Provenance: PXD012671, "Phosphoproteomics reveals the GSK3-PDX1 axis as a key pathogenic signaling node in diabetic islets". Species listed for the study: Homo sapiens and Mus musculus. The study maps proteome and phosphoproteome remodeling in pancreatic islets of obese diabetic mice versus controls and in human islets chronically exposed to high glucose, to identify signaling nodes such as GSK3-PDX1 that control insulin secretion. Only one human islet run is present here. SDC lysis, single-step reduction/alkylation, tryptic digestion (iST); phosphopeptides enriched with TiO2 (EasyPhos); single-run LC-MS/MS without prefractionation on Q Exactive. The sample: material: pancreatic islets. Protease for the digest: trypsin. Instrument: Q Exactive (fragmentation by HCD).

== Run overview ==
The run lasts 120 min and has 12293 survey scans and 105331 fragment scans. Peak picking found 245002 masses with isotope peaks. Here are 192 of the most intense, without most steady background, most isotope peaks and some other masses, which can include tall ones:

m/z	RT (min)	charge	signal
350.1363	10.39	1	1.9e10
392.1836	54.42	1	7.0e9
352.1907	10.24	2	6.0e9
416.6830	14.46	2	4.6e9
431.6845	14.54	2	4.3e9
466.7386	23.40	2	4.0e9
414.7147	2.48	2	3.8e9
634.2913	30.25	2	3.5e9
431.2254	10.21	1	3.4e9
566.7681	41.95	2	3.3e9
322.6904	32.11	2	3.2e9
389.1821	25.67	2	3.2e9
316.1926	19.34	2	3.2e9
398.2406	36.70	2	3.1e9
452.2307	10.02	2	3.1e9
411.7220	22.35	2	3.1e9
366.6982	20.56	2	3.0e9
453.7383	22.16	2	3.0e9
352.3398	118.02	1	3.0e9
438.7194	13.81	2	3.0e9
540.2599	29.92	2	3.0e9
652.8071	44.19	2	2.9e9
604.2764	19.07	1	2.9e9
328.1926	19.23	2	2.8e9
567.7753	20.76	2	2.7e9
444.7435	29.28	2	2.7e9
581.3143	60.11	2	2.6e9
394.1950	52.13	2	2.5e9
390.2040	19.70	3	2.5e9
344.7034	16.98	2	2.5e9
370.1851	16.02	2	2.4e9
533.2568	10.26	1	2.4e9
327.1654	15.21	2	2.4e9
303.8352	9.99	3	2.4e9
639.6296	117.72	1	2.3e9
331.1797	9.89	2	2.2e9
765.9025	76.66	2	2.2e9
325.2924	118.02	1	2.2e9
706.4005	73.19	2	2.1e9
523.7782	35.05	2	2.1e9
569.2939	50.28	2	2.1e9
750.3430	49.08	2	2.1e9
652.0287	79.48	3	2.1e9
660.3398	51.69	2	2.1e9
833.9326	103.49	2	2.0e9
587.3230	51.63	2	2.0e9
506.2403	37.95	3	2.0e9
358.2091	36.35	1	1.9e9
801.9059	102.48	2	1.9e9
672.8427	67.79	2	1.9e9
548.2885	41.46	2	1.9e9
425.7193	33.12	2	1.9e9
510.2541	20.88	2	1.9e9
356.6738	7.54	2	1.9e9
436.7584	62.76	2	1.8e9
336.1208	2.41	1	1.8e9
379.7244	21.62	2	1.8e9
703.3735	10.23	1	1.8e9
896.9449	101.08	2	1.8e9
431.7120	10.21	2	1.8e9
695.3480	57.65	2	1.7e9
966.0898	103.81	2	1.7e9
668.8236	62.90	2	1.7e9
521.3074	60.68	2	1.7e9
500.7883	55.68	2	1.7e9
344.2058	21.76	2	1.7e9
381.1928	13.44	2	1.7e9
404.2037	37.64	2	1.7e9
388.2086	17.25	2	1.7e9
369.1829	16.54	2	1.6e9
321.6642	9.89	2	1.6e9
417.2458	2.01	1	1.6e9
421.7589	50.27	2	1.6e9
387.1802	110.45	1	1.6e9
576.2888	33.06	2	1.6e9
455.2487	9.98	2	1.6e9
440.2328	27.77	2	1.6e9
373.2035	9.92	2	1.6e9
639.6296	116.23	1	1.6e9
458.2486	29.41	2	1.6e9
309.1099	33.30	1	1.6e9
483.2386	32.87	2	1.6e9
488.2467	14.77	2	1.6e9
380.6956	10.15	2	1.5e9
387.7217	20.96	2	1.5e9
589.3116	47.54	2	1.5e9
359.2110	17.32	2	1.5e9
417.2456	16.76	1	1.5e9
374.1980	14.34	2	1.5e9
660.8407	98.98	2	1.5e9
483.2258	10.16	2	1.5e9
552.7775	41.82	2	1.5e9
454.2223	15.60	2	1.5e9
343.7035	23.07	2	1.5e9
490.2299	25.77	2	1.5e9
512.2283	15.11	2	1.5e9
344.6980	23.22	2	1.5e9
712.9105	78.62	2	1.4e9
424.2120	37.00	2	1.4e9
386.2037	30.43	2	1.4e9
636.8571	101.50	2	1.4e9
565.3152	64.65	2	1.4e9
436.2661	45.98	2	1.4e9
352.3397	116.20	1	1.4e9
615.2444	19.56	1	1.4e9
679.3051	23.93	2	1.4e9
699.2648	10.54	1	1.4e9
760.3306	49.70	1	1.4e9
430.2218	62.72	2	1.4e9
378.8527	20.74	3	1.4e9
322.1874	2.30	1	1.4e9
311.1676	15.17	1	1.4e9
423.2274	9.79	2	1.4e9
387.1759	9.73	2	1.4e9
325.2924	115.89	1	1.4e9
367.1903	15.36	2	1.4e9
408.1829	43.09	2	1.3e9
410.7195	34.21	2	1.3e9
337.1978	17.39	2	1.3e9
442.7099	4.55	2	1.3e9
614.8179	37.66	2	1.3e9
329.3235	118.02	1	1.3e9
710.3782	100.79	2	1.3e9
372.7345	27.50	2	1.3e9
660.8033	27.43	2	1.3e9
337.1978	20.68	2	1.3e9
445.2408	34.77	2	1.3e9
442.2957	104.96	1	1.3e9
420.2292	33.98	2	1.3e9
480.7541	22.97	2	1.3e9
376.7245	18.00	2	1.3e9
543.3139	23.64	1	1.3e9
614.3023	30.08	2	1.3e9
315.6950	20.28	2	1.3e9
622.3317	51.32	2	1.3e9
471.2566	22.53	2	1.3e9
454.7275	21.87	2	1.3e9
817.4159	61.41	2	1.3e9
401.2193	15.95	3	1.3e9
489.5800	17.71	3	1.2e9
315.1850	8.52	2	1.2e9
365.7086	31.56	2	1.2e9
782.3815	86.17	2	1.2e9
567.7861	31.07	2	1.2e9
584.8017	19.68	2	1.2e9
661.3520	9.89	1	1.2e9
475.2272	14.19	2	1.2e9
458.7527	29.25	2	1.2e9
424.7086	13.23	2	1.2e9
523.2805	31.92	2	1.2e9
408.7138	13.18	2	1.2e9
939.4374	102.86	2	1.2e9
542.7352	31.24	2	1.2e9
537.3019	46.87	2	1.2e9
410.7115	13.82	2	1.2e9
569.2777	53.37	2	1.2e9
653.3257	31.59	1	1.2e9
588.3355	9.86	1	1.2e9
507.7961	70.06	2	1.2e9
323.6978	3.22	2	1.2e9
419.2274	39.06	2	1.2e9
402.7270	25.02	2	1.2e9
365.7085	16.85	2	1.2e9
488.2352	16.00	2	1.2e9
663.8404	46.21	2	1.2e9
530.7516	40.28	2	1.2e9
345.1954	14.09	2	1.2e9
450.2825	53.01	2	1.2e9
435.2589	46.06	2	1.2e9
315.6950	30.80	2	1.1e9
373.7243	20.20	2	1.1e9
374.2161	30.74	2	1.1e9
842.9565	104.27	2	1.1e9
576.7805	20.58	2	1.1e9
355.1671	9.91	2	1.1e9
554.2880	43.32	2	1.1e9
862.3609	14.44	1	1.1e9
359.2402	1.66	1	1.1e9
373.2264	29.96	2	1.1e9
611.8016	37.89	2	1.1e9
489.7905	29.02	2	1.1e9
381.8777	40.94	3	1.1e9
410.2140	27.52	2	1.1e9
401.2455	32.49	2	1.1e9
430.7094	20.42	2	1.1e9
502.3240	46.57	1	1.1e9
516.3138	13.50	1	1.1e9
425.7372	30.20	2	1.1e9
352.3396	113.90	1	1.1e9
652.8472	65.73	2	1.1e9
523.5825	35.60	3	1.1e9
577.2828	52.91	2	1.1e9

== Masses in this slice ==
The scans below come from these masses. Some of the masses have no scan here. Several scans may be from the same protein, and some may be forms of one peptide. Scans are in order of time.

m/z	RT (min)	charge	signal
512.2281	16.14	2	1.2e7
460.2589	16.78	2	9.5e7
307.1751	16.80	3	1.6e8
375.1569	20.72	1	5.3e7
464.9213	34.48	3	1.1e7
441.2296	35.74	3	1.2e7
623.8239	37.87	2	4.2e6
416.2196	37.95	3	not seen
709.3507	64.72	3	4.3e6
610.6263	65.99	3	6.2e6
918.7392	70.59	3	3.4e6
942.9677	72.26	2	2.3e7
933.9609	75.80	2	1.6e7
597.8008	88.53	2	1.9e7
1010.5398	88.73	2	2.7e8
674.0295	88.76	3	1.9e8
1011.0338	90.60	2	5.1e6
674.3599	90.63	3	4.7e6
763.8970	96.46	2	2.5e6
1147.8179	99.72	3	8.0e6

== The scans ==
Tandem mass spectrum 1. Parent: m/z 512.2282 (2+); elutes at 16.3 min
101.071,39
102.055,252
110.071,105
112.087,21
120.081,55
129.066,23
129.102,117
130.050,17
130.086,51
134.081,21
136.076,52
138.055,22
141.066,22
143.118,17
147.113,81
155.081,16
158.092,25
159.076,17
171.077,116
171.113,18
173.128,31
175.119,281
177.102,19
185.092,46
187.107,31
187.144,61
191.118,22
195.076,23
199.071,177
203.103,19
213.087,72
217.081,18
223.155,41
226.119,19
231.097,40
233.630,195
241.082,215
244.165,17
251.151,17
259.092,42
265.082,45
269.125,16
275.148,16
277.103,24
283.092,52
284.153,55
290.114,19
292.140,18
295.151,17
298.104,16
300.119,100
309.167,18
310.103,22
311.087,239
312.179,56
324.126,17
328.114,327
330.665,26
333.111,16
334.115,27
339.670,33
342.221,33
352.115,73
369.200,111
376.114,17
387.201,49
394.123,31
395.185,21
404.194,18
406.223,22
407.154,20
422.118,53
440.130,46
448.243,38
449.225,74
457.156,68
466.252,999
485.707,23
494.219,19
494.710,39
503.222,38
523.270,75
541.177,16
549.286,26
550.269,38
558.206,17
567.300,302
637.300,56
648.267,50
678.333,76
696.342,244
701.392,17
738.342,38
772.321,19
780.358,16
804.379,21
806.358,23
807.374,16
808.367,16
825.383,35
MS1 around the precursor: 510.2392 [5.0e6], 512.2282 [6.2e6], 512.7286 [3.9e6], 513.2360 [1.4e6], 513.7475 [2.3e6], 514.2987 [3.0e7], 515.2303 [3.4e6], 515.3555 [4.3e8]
Call: SQ(-nh3)EETPGHR (75%)
Fragment annotation: imm E 102.055, imm H 110.071, imm R-NH3 112.087, PG internal 155.081, y1-NH3 158.092, a2 171.077, y1 175.119, b2 199.071, ET-CO internal 203.103, Q(-nh3)E-CO internal 213.087, ET internal 231.097, y4 2+ 233.630, Q(-nh3)E internal 241.082, EE internal 259.092, y5-H2O 2+ 275.148, y5 2+ 284.153, PGH internal 292.140, y2-NH3 295.151, a3 300.119, b3-H2O 310.103, b3-NH3 311.087, y2 312.179, b3 328.114, y6-H2O 2+ 339.670, y3 369.200, y7-H2O 2+ 404.194, b4-NH3 440.130, y4-H2O 448.243, y4-NH3 449.225, b4 457.156, y4 466.252, precursor-H2O 2+ 503.222, b5-NH3 541.177, y5-H2O 549.286, y5-NH3 550.269, b5 558.206, y5 567.300, y6-H2O 678.333, y6 696.342, y7-H2O 807.374, y7-NH3 808.367, y7 825.383

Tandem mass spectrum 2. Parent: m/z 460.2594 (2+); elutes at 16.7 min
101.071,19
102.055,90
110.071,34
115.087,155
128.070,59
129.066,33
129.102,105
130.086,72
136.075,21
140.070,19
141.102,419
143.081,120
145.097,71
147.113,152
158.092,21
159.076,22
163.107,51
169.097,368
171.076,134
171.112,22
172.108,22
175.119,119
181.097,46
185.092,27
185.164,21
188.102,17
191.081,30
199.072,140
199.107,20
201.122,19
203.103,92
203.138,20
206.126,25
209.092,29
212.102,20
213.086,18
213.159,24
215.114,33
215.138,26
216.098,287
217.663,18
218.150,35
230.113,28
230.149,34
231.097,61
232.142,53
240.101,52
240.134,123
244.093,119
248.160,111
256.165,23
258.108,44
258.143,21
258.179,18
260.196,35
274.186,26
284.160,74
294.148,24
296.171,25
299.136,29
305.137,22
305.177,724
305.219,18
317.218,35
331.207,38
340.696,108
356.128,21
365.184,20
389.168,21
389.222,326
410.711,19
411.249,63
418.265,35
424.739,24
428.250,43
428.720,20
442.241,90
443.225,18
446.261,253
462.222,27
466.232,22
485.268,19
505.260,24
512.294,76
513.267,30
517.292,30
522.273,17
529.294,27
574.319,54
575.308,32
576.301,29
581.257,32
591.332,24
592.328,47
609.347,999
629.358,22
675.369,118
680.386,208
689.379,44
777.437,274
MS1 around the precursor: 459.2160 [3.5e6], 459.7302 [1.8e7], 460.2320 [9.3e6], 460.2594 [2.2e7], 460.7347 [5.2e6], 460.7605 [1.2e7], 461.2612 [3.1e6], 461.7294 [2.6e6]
Call: AAPAPTHVR (99%)
Fragment annotation: imm H 110.071, a2 115.087, AP-CO internal 141.102, b2 143.081, y1-NH3 158.092, AP internal 169.097, PT-CO internal 171.112, y1 175.119, PT-H2O internal 181.097, PT internal 199.107, b3 240.134, y2 274.186, y5-H2O 2+ 296.171, y5 2+ 305.177, y6 2+ 340.696, y7 2+ 389.222, y3 411.249, y8 2+ 424.739, y4 512.294, y5-H2O 591.332, y5 609.347, y6 680.386, y7 777.437

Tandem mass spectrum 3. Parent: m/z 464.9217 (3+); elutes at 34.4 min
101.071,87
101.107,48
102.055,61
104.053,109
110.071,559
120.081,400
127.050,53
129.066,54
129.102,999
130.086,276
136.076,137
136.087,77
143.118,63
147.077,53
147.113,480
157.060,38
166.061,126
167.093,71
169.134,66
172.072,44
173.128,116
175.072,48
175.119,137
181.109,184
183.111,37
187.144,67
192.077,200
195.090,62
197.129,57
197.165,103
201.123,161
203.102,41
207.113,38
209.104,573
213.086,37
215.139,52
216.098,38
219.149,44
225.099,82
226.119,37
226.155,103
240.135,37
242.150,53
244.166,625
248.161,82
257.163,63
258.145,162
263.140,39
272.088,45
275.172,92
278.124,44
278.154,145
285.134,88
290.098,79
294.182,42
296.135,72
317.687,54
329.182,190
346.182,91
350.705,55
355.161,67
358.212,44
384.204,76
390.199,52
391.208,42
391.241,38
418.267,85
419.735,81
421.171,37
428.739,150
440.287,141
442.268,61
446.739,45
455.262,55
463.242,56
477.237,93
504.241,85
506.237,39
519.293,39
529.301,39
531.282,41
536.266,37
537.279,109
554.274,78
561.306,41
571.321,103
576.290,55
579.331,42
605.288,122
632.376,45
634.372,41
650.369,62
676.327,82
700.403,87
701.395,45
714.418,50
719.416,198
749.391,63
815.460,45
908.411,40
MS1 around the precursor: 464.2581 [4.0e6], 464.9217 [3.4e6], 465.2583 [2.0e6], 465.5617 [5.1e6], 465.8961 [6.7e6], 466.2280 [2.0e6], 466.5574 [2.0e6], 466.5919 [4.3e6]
Call: KISSDLDGHPVPK (99%)
Fragment annotation: a1 101.107, imm H 110.071, y1-H2O 129.102, y1-NH3 130.086, y1 147.113, y2-H2O 226.155, y2 244.166, SSD-H2O internal 272.088, SSD internal 290.098, PVP internal 294.182, y6 2+ 317.687, GHPV internal 391.208, y4 440.287, b9 2+ 477.237, b5 531.282, y11 2+ 576.290, y6 634.372, y7 749.391

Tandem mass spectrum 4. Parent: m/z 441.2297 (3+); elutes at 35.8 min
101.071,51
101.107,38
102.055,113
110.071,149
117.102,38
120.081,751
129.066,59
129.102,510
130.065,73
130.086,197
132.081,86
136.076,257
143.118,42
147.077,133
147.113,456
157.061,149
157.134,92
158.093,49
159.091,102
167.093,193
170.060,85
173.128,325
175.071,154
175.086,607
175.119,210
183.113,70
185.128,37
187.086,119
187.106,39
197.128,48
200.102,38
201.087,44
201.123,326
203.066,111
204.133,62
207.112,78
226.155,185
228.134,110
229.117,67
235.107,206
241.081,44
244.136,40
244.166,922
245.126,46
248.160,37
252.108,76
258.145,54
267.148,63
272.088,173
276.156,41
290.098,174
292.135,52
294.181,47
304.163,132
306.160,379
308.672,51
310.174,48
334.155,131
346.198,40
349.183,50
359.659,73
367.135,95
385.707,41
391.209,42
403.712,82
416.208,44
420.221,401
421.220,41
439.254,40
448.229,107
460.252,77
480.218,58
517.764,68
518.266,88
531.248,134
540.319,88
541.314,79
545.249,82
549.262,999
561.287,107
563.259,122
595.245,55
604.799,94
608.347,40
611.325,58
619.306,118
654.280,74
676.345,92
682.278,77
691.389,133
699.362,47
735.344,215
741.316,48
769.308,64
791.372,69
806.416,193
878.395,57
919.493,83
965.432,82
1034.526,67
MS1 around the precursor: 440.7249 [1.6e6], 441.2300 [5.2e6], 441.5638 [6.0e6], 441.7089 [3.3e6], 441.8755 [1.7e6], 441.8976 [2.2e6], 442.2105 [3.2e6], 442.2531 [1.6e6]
Call: ISSDLDGH(cam)PVPK (70%)
Fragment annotation: imm K 101.107, imm H 110.071, y1-H2O 129.102, y1-NH3 130.086, y1 147.113, a2 173.128, b2-H2O 183.113, b2 201.123, y2-H2O 226.155, y2 244.166, SSD-H2O internal 272.088, SSD internal 290.098, PVP internal 294.181, y6 2+ 346.198, DGH(cam) internal 367.135, H(cam)PV internal 391.209, y7 2+ 403.712, GH(cam)PV internal 448.229, y8 2+ 460.252, LDGH(cam) internal 480.218, y9 2+ 517.764, y9 2+ isotope 518.266, y10 2+ 561.287, y11 2+ 604.799, y6 691.389, y7 806.416, y8 919.493, y9 1034.526

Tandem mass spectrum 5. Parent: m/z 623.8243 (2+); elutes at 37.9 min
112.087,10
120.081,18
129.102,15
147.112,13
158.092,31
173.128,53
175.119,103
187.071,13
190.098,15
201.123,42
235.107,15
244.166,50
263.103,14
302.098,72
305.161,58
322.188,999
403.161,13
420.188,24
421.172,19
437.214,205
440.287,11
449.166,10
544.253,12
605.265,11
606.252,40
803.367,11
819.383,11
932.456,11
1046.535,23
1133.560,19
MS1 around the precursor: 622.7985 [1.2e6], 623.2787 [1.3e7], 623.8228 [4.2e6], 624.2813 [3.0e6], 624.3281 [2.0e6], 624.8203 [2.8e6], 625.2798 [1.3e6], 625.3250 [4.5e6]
Call: ISSDLD(-h2o)GHPVPK (15%) / ISSD(-h2o)LDGHPVPK (15%)
The doubt is over which residue is modified.
Fragment annotation for the first candidate: y1-H2O 129.102, y1 147.112, a2 173.128, b2 201.123, y2 244.166, y4 440.287, y10 1046.535, y11 1133.560

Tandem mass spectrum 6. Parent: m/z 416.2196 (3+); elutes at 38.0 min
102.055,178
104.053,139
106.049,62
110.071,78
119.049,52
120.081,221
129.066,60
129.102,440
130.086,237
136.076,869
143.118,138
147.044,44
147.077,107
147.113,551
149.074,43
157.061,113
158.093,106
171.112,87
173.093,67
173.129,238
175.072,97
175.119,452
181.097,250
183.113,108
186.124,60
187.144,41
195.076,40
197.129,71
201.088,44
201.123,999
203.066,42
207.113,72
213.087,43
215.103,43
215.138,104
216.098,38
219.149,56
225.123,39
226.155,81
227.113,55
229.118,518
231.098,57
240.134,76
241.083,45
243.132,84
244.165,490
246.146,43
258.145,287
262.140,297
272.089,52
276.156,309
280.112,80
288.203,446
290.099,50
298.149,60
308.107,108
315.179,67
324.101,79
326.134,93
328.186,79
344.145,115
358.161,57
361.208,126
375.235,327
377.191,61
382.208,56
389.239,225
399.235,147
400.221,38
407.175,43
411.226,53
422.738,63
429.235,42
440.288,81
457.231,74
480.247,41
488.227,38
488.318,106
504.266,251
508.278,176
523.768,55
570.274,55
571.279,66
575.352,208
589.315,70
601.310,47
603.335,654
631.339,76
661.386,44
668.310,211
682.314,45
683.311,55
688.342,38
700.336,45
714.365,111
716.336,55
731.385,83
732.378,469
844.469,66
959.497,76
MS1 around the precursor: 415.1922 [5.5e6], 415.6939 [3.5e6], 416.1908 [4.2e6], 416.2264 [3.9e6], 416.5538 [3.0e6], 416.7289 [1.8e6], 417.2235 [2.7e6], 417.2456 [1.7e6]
Relative to scan 3, the neutral mass is about 146.11 Da lighter. The peaks in common include scan 3's y1, y2 and y4.
Call: ISSDLD(-h2o)GHPVPK (85%)
Fragment annotation: imm H 110.071, y1-H2O 129.102, y1-NH3 130.086, y1 147.113, a2 173.129, b2-H2O 183.113, b2 201.123, y2-H2O 226.155, y2 244.165, SSD-H2O internal 272.089, SSD internal 290.099, DLD(-h2o) internal 326.134, y8 2+ 422.738, y4 440.288, y9 2+ 480.247, y10 2+ 523.768, y7-NH3 714.365, y7 731.385, y8 844.469, y9 959.497

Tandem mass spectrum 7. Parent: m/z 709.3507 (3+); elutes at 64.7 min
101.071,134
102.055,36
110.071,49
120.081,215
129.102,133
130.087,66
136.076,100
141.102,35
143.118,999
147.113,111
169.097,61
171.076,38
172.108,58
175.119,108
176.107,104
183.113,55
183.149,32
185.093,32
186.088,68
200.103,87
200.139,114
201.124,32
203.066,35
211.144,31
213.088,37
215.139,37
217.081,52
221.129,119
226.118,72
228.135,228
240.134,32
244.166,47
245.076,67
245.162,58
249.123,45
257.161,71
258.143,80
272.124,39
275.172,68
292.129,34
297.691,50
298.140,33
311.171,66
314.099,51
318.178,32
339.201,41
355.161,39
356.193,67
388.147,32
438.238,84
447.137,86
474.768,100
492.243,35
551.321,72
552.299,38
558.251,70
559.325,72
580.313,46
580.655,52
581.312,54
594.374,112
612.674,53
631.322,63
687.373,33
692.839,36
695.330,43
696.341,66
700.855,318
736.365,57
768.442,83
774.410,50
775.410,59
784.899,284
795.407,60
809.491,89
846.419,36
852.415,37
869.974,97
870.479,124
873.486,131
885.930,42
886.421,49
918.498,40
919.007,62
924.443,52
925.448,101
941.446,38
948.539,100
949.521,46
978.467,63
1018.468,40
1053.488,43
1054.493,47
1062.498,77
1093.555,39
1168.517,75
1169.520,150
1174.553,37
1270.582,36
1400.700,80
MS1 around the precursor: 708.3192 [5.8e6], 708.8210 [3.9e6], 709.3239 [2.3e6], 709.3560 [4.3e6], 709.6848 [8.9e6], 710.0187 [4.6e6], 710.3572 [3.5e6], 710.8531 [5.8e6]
Call: (cam)-LGQSDPAPLQHQMDIYQK (85%)
Fragment annotation: imm Q 101.071, imm H 110.071, y1-H2O 129.102, y1-NH3 130.087, imm Y 136.076, a1 143.118, y1 147.113, a2 200.139, b2 228.135, y2-H2O 257.161, y2-NH3 258.143, y2 275.172, PLQ internal 339.201, b3 356.193, GQSD internal 388.147, y3 438.238, y4 551.321, b5 558.251, y11 2+ 700.855, y13 2+ 784.899, y15 2+ 885.930, y7 925.448, y16-NH3 2+ 941.446, y17 2+ 978.467, y8 1062.498, y11 1400.700

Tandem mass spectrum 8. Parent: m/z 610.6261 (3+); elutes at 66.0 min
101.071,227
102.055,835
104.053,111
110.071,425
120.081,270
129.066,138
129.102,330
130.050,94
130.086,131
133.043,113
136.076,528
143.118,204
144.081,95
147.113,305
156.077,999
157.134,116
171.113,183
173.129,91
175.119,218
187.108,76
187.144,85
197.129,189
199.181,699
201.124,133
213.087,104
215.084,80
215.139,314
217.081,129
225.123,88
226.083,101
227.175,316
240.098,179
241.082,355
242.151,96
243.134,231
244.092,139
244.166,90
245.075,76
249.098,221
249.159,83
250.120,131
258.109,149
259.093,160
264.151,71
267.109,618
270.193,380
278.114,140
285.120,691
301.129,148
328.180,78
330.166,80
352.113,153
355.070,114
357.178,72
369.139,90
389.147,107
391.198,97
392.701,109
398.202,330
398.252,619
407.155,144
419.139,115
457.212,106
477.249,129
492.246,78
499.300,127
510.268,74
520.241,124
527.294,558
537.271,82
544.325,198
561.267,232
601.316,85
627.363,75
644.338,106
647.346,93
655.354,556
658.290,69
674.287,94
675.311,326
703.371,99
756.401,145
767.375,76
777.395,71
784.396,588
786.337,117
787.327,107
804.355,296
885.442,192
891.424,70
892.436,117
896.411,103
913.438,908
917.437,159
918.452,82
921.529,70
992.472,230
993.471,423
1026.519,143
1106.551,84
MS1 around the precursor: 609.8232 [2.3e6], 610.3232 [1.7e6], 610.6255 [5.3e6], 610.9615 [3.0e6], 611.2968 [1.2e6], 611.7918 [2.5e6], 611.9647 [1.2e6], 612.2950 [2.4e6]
Call: RLQEQEELENYIEH (99%)
Fragment annotation: imm Q 101.071, imm E 102.055, imm H 110.071, imm Y 136.076, y1 156.077, EL-CO internal 215.139, EL-H2O internal 225.123, EN-H2O internal 226.083, QE-H2O internal 240.098, EE-H2O internal 241.082, LQ internal 242.151, EL internal 243.134, EN internal 244.092, NY-CO internal 250.120, QE internal 258.109, EE internal 259.093, b4 2+ 264.151, y2-H2O 267.109, b2 270.193, NY internal 278.114, y2 285.120, b5 2+ 328.180, LEN internal 357.178, ENY-H2O internal 389.147, NYI internal 391.198, b6 2+ 392.701, y3 398.202, b3 398.252, ENY internal 407.155, a4 499.300, b4-NH3 510.268, LENY internal 520.241, b4 527.294, y4 561.267, b5 655.354, y5-NH3 658.290, y5 675.311, a6 756.401, b6-NH3 767.375, b6 784.396, y6-H2O 786.337, y6-NH3 787.327, y6 804.355, a7 885.442, b7-NH3 896.411, b7 913.438, y7 917.437, b8 1026.519

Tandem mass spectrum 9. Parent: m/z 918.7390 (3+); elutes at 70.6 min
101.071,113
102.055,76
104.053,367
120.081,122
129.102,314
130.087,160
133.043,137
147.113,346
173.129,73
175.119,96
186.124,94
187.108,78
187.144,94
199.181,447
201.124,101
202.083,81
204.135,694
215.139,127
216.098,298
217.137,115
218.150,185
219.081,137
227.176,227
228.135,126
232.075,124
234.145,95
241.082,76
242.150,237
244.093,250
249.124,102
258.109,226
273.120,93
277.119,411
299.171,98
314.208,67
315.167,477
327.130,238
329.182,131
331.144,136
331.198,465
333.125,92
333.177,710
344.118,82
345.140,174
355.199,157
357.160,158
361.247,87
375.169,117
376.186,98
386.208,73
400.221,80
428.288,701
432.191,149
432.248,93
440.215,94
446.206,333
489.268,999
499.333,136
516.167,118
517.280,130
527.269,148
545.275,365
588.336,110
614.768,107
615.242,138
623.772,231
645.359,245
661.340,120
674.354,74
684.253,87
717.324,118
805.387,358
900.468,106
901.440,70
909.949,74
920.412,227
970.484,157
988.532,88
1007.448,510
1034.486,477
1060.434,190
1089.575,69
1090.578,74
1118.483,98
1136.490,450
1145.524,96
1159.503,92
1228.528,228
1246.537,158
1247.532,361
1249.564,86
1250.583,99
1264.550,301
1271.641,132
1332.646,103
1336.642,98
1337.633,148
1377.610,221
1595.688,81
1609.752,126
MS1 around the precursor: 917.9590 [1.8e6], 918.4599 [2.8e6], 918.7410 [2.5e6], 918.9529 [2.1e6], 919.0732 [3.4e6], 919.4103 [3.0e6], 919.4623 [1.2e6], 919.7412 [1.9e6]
Call: LTC(cam)AVGDGGNDVSMIQESDC(cam)GVGVEGK (99%)
Fragment annotation: imm Q 101.071, imm E 102.055, imm M 104.053, y1-H2O 129.102, y1-NH3 130.087, imm C(cam) 133.043, y1 147.113, y2-H2O 186.124, y2-NH3 187.108, a2 187.144, y2 204.135, b2 215.139, SM internal 219.081, AVG internal 228.135, C(cam)A internal 232.075, IQ internal 242.150, QE internal 258.109, y3-H2O 315.167, QES-H2O internal 327.130, C(cam)AV internal 331.144, TC(cam)A internal 333.125, y3 333.177, DGGN internal 344.118, QES internal 345.140, b3-H2O 357.160, b3 375.169, TC(cam)AV internal 432.191, y4 432.248, b4 446.206, y5 489.268, a5 517.280, b5-H2O 527.269, b5 545.275, y6 588.336, y12-H2O 2+ 623.772, y7 645.359, b7 717.324, y8 805.387, y9 920.412, y10 1007.448, b11 1060.434, y11-H2O 1118.483, y11 1136.490, b12 1159.503, b13-H2O 1228.528, b13 1246.537, y12-NH3 1247.532, y12 1264.550, precursor 2+ 1377.610, y15 1595.688

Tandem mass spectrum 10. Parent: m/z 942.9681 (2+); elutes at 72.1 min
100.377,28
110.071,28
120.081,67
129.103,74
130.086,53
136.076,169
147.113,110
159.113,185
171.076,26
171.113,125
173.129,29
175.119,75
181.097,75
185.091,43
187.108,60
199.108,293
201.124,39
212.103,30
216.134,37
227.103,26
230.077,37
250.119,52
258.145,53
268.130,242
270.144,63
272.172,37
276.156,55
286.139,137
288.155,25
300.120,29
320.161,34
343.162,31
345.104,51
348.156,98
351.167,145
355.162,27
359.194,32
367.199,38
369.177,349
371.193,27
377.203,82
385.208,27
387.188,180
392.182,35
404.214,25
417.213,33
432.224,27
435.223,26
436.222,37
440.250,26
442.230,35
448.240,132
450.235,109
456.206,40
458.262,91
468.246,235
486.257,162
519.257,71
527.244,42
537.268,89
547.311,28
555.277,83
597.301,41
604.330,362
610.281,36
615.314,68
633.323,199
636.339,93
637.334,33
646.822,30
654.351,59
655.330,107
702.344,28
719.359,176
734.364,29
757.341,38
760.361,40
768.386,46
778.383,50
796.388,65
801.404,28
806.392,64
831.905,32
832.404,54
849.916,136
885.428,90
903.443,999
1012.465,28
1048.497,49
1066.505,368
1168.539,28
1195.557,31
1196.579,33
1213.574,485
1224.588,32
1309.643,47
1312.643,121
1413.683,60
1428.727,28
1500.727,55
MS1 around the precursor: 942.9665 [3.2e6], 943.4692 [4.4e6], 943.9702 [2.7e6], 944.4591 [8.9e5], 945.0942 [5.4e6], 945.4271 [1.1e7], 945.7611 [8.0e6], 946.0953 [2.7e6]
Call: SVPTSTVFYPSDGVATEK (99%)
Fragment annotation: imm F 120.081, y1-H2O 129.103, y1-NH3 130.086, imm Y 136.076, y1 147.113, a2 159.113, VA internal 171.113, TV-CO internal 173.129, PT-H2O internal 181.097, PS internal 185.091, b2 187.108, PT internal 199.108, TV internal 201.124, y2-H2O 258.145, PTS-H2O internal 268.130, STV-H2O internal 270.144, y2 276.156, PTS internal 286.139, STV internal 288.155, PSD internal 300.120, DGVA internal 343.162, YPS internal 348.156, y3-H2O 359.194, b4-H2O 367.199, y3 377.203, b4 385.208, PTST internal 387.188, STVF internal 435.223, y4 448.240, PSDGV internal 456.206, PTSTV internal 486.257, PSDGVA internal 527.244, y5 547.311, b6-H2O 555.277, y6 604.330, PTSTVF internal 633.323, b7-H2O 654.351, y7 719.359, y8 806.392, y16 2+ 849.916, y9-H2O 885.428, y9 903.443, y10-H2O 1048.497, y10 1066.505, y11-H2O 1195.557, y11 1213.574, y12 1312.643, y13 1413.683, y14 1500.727

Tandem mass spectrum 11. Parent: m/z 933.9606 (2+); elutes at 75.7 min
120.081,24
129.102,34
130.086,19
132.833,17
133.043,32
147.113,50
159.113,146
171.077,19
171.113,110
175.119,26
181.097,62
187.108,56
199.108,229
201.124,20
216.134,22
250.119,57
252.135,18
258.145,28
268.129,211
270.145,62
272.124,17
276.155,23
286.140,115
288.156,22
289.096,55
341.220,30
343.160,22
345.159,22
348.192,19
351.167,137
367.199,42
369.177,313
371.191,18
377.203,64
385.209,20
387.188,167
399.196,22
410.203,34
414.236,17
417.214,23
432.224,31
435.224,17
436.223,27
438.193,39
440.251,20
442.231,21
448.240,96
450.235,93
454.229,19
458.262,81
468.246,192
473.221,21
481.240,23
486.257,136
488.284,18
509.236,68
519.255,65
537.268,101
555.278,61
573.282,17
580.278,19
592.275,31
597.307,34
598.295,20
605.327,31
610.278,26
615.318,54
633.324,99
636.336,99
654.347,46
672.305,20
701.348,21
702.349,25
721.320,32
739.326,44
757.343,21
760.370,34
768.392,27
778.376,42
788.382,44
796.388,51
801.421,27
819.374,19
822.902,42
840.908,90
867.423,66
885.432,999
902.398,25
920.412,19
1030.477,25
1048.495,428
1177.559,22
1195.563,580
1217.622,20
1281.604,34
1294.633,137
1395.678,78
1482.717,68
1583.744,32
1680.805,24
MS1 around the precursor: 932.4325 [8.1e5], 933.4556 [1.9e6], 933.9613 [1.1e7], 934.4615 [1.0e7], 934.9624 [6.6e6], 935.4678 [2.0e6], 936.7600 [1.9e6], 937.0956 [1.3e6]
Call: unknown

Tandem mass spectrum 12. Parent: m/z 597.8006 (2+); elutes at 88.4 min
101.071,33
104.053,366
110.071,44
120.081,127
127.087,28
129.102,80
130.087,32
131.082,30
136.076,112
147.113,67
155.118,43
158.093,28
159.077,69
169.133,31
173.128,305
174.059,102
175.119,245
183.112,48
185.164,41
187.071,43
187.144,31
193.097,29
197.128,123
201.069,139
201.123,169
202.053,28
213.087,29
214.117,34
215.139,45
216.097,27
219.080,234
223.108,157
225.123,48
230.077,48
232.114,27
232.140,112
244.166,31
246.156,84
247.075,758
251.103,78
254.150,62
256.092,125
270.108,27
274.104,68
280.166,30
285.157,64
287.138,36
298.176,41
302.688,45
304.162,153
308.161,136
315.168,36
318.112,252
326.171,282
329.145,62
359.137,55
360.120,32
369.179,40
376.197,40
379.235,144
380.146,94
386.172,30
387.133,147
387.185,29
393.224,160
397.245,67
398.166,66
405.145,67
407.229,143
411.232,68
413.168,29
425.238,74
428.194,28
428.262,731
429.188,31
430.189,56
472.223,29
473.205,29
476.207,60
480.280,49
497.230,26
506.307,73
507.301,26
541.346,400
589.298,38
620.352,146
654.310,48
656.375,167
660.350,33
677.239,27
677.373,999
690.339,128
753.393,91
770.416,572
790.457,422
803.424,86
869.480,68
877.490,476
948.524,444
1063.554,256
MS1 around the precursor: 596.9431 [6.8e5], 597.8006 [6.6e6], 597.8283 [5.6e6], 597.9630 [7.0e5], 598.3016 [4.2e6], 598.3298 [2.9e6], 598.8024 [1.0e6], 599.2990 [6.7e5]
Call: MDASLGNLFAR (99%)
Fragment annotation: imm M 104.053, imm F 120.081, AS-CO internal 131.082, y1-NH3 158.093, AS internal 159.077, SL-CO internal 173.128, y1 175.119, SL-H2O internal 183.112, DA internal 187.071, SL internal 201.123, a2 219.080, y2 246.156, b2 247.075, DAS-H2O internal 256.092, DAS internal 274.104, LGN internal 285.157, b3 318.112, y3-NH3 376.197, b4-H2O 387.133, DASL internal 387.185, y3 393.224, b4 405.145, y4 506.307, y5 620.352, y6-NH3 660.350, y6 677.373, y7 790.457, y8 877.490, y9 948.524, y10 1063.554

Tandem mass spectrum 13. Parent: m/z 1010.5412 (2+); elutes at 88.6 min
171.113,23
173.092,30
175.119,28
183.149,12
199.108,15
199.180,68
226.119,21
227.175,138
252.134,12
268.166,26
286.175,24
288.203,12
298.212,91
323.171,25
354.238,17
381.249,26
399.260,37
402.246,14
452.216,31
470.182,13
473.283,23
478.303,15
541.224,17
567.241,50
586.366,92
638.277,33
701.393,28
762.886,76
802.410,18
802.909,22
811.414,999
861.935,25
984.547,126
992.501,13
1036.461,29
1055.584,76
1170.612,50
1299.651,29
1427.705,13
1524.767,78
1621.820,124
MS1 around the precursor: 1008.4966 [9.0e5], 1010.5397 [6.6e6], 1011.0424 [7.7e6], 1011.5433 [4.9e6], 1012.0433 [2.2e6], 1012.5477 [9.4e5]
Call: ILATPPQEDAPSVDIANIR (99%)
Fragment annotation: TP-CO internal 171.113, AT internal 173.092, y1 175.119, TP internal 199.108, a2 199.180, PQ internal 226.119, b2 227.175, LAT-H2O internal 268.166, LAT internal 286.175, y2 288.203, b3 298.212, PPQ internal 323.171, b4-H2O 381.249, b4 399.260, y3 402.246, PPQE internal 452.216, y4 473.283, b5-H2O 478.303, PQEDA internal 541.224, PPQED internal 567.241, y5 586.366, PPQEDA internal 638.277, y6 701.393, y14 2+ 762.886, y15-H2O 2+ 802.410, y15-H2O 2+ isotope 802.909, y15 2+ 811.414, y16 2+ 861.935, y9 984.547, y10 1055.584, y11 1170.612, y12 1299.651, y13 1427.705, y14 1524.767, y15 1621.820

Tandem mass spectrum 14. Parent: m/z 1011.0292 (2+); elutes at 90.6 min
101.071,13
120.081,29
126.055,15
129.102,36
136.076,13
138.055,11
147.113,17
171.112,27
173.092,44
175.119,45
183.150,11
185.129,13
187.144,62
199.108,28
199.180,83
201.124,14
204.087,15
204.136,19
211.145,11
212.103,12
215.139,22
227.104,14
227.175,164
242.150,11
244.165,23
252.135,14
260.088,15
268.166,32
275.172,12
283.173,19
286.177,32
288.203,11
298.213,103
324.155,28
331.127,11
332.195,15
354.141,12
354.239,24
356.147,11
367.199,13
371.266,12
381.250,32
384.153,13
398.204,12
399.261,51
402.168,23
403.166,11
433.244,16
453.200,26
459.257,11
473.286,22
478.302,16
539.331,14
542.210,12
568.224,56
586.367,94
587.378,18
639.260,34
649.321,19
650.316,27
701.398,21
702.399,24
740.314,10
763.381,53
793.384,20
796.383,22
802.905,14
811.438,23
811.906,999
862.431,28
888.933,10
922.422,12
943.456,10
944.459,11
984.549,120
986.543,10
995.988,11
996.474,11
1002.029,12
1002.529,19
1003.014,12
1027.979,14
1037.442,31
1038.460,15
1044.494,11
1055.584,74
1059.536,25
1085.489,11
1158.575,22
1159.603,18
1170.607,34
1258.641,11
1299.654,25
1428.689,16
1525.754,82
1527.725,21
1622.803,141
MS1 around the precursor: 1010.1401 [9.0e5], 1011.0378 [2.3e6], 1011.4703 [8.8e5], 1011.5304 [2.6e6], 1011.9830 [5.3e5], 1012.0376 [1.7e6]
Compared with scan 13, the neutral mass is about 0.98 Da heavier. The peaks in common include scan 13's y2, y4, y5, y6, y9, y10, y11 and y12. Shifted by that mass, divided by the ion's charge: that scan's y13 to 1428.689, y14 to 1525.754, y14 2+ to 763.381, y15 to 1622.803, y15 2+ to 811.906.
Call: ILATPPQ(deam)EDAPSVDIANIR (99%)
Fragment annotation: TP-CO internal 171.112, AT internal 173.092, y1 175.119, LA internal 185.129, TP internal 199.108, a2 199.180, PQ(deam) internal 227.104, b2 227.175, LAT-H2O internal 268.166, LAT internal 286.177, y2 288.203, b3 298.213, PPQ(deam) internal 324.155, PQ(deam)E internal 356.147, ATPP internal 367.199, a4 371.266, b4-H2O 381.250, b4 399.261, PPQ(deam)E internal 453.200, y4 473.286, b5-H2O 478.302, PQ(deam)EDA internal 542.210, PPQ(deam)ED internal 568.224, y5 586.367, PPQ(deam)EDA internal 639.260, y6 701.398, y14 2+ 763.381, y15-H2O 2+ 802.905, y15 2+ 811.906, y16 2+ 862.431, y17-H2O 2+ 888.933, y9 984.549, precursor-H2O 2+ 1002.029, precursor-H2O 2+ isotope 1002.529, y10 1055.584, y11 1170.607, y12 1299.654, y13 1428.689, y14 1525.754, y15 1622.803

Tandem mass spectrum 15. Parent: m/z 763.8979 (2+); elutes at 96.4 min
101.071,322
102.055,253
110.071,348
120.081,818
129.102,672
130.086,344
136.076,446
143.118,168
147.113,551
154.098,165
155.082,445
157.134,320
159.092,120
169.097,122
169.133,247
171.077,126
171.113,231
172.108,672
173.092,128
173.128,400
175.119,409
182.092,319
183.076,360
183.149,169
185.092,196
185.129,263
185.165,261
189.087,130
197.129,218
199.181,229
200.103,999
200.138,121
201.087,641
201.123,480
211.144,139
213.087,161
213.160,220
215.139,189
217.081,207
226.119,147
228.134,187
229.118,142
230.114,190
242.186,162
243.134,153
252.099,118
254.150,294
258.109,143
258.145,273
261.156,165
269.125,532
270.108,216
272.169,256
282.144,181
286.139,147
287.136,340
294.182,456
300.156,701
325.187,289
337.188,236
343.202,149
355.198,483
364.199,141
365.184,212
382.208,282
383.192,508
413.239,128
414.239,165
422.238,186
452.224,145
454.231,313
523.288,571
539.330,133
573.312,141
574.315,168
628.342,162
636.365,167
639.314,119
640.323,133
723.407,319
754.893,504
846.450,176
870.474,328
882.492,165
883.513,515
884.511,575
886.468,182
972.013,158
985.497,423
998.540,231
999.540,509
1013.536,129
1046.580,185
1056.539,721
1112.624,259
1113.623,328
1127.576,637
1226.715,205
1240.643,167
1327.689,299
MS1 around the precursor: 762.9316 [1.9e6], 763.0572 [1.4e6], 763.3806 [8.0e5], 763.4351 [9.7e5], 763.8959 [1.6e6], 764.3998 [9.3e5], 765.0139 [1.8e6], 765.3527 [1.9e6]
Call: QASLAADFSITQFK (99%)
Fragment annotation: a1 101.071, imm F 120.081, y1-H2O 129.102, y1-NH3 130.086, y1 147.113, a2 172.108, b2-H2O 182.092, b2-NH3 183.076, b2 200.103, AAD internal 258.109, b3-H2O 269.125, b3-NH3 270.108, b3 287.136, y2 294.182, b4-H2O 382.208, b4-NH3 383.192, y3 422.238, b5-NH3 454.231, y4 523.288, b7-H2O 639.314, y6 723.407, precursor-H2O 2+ 754.893, y7 870.474, y8 985.497, y9 1056.539, y10 1127.576, y12 1327.689

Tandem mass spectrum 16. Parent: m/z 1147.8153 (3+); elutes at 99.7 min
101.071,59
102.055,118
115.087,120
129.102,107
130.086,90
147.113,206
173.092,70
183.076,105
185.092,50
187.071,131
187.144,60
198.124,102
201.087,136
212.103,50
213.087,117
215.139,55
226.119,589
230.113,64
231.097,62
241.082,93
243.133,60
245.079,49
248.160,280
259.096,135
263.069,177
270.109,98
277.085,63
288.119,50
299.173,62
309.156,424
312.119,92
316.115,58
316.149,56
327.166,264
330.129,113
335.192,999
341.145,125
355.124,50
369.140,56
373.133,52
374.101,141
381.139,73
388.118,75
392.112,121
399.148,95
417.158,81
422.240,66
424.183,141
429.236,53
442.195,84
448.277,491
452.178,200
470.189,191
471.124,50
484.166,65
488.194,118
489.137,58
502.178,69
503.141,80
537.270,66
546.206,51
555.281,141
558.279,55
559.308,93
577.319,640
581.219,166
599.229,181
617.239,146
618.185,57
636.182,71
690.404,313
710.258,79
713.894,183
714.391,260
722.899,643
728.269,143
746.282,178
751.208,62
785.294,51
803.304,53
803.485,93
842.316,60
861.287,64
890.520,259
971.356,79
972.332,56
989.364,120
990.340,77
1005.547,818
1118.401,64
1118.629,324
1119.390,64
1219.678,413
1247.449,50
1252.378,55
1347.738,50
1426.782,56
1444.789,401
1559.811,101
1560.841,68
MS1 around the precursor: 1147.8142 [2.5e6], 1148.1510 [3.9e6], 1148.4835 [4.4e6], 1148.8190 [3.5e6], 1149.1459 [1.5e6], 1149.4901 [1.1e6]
Call: EAEGTEEGGEEEDDEEM(ox)DPQTIDSLIELSTK (99%)
Fragment annotation: imm Q 101.071, a1 102.055, y1-H2O 129.102, y1-NH3 130.086, y1 147.113, a2 173.092, b2-H2O 183.076, DP-CO internal 185.092, EG internal 187.071, TI-CO internal 187.144, PQ-CO internal 198.124, b2 201.087, QT-H2O internal 212.103, DP internal 213.087, TI internal 215.139, PQ internal 226.119, QT internal 230.113, TE internal 231.097, IE internal 243.133, ED internal 245.079, y2 248.160, M(ox)D internal 263.069, EGT-H2O internal 270.109, EM(ox) internal 277.085, EGT internal 288.119, PQT-H2O internal 309.156, b3-H2O 312.119, EEG internal 316.115, IDS internal 316.149, PQT internal 327.166, b3 330.129, y3 335.192, DPQ internal 341.145, b4-H2O 369.140, EEGG internal 373.133, EM(ox)D-H2O internal 374.101, EM(ox)D internal 392.112, IDSL internal 429.236, DPQT internal 442.195, y4 448.277, b5-H2O 470.189, b5 488.194, PQTID internal 555.281, y5-H2O 559.308, y5 577.319, b6-H2O 599.229, b6 617.239, y6 690.404, y13-H2O 2+ 713.894, y13-NH3 2+ 714.391, y13 2+ 722.899, b7-H2O 728.269, b7 746.282, b8-H2O 785.294, b8 803.304, y7 803.485, b9-H2O 842.316, y8 890.520, b10-H2O 971.356, b10 989.364, y9 1005.547, b11 1118.401, y10 1118.629, y11 1219.678, b12 1247.449, y12 1347.738, y13-H2O 1426.782, y13 1444.789, y14 1559.811

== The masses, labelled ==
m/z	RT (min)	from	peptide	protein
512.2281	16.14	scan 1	SQ(-nh3)EETPGHR (uncertain)	VGF, if the peptide is right
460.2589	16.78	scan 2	AAPAPTHVR	VGF
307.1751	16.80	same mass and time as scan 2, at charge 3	AAPAPTHVR	VGF
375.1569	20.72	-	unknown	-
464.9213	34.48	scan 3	KISSDLDGHPVPK	TKT
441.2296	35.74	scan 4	ISSDLDGH(cam)PVPK (uncertain)	TKT, if the peptide is right
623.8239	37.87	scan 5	ISSDLD(-h2o)GHPVPK (only a guess)	TKT, if the peptide is right
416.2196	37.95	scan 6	ISSDLD(-h2o)GHPVPK	TKT
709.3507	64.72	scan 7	(cam)-LGQSDPAPLQHQMDIYQK	TKT
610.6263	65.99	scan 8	RLQEQEELENYIEH	VGF
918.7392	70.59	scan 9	LTC(cam)AVGDGGNDVSMIQESDC(cam)GVGVEGK	ATP9A
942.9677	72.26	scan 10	SVPTSTVFYPSDGVATEK	TKT
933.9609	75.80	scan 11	unknown	-
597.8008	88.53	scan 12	MDASLGNLFAR	FAM3C
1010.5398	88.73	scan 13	ILATPPQEDAPSVDIANIR	TKT
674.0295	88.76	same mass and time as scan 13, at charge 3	ILATPPQEDAPSVDIANIR	TKT
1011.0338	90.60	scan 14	ILATPPQ(deam)EDAPSVDIANIR	TKT
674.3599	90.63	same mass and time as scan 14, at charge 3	ILATPPQ(deam)EDAPSVDIANIR	TKT
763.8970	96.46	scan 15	QASLAADFSITQFK	ATP9A
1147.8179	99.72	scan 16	EAEGTEEGGEEEDDEEM(ox)DPQTIDSLIELSTK	VGF

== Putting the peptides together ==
- Scans 2, 8 and 16: 3 peptides of Neurosecretory protein VGF (VGF, O15240). These scans cover residues 431-461, 496-504 and 596-609 of its 615 residues. Scan 1 may belong here too.
- Scans 3, 6, 7, 10, 13 and 14: 5 peptides of Transketolase (TKT, P29401). These scans cover residues 102-114, 187-204, 284-302 and 439-456 of its 623 residues. Scans 4 and 5 may belong here too.
- Scans 9 and 15: 2 peptides of Probable phospholipid-transporting ATPase IIA (ATP9A, O75110). These scans cover residues 779-805 and 809-822 of its 1047 residues.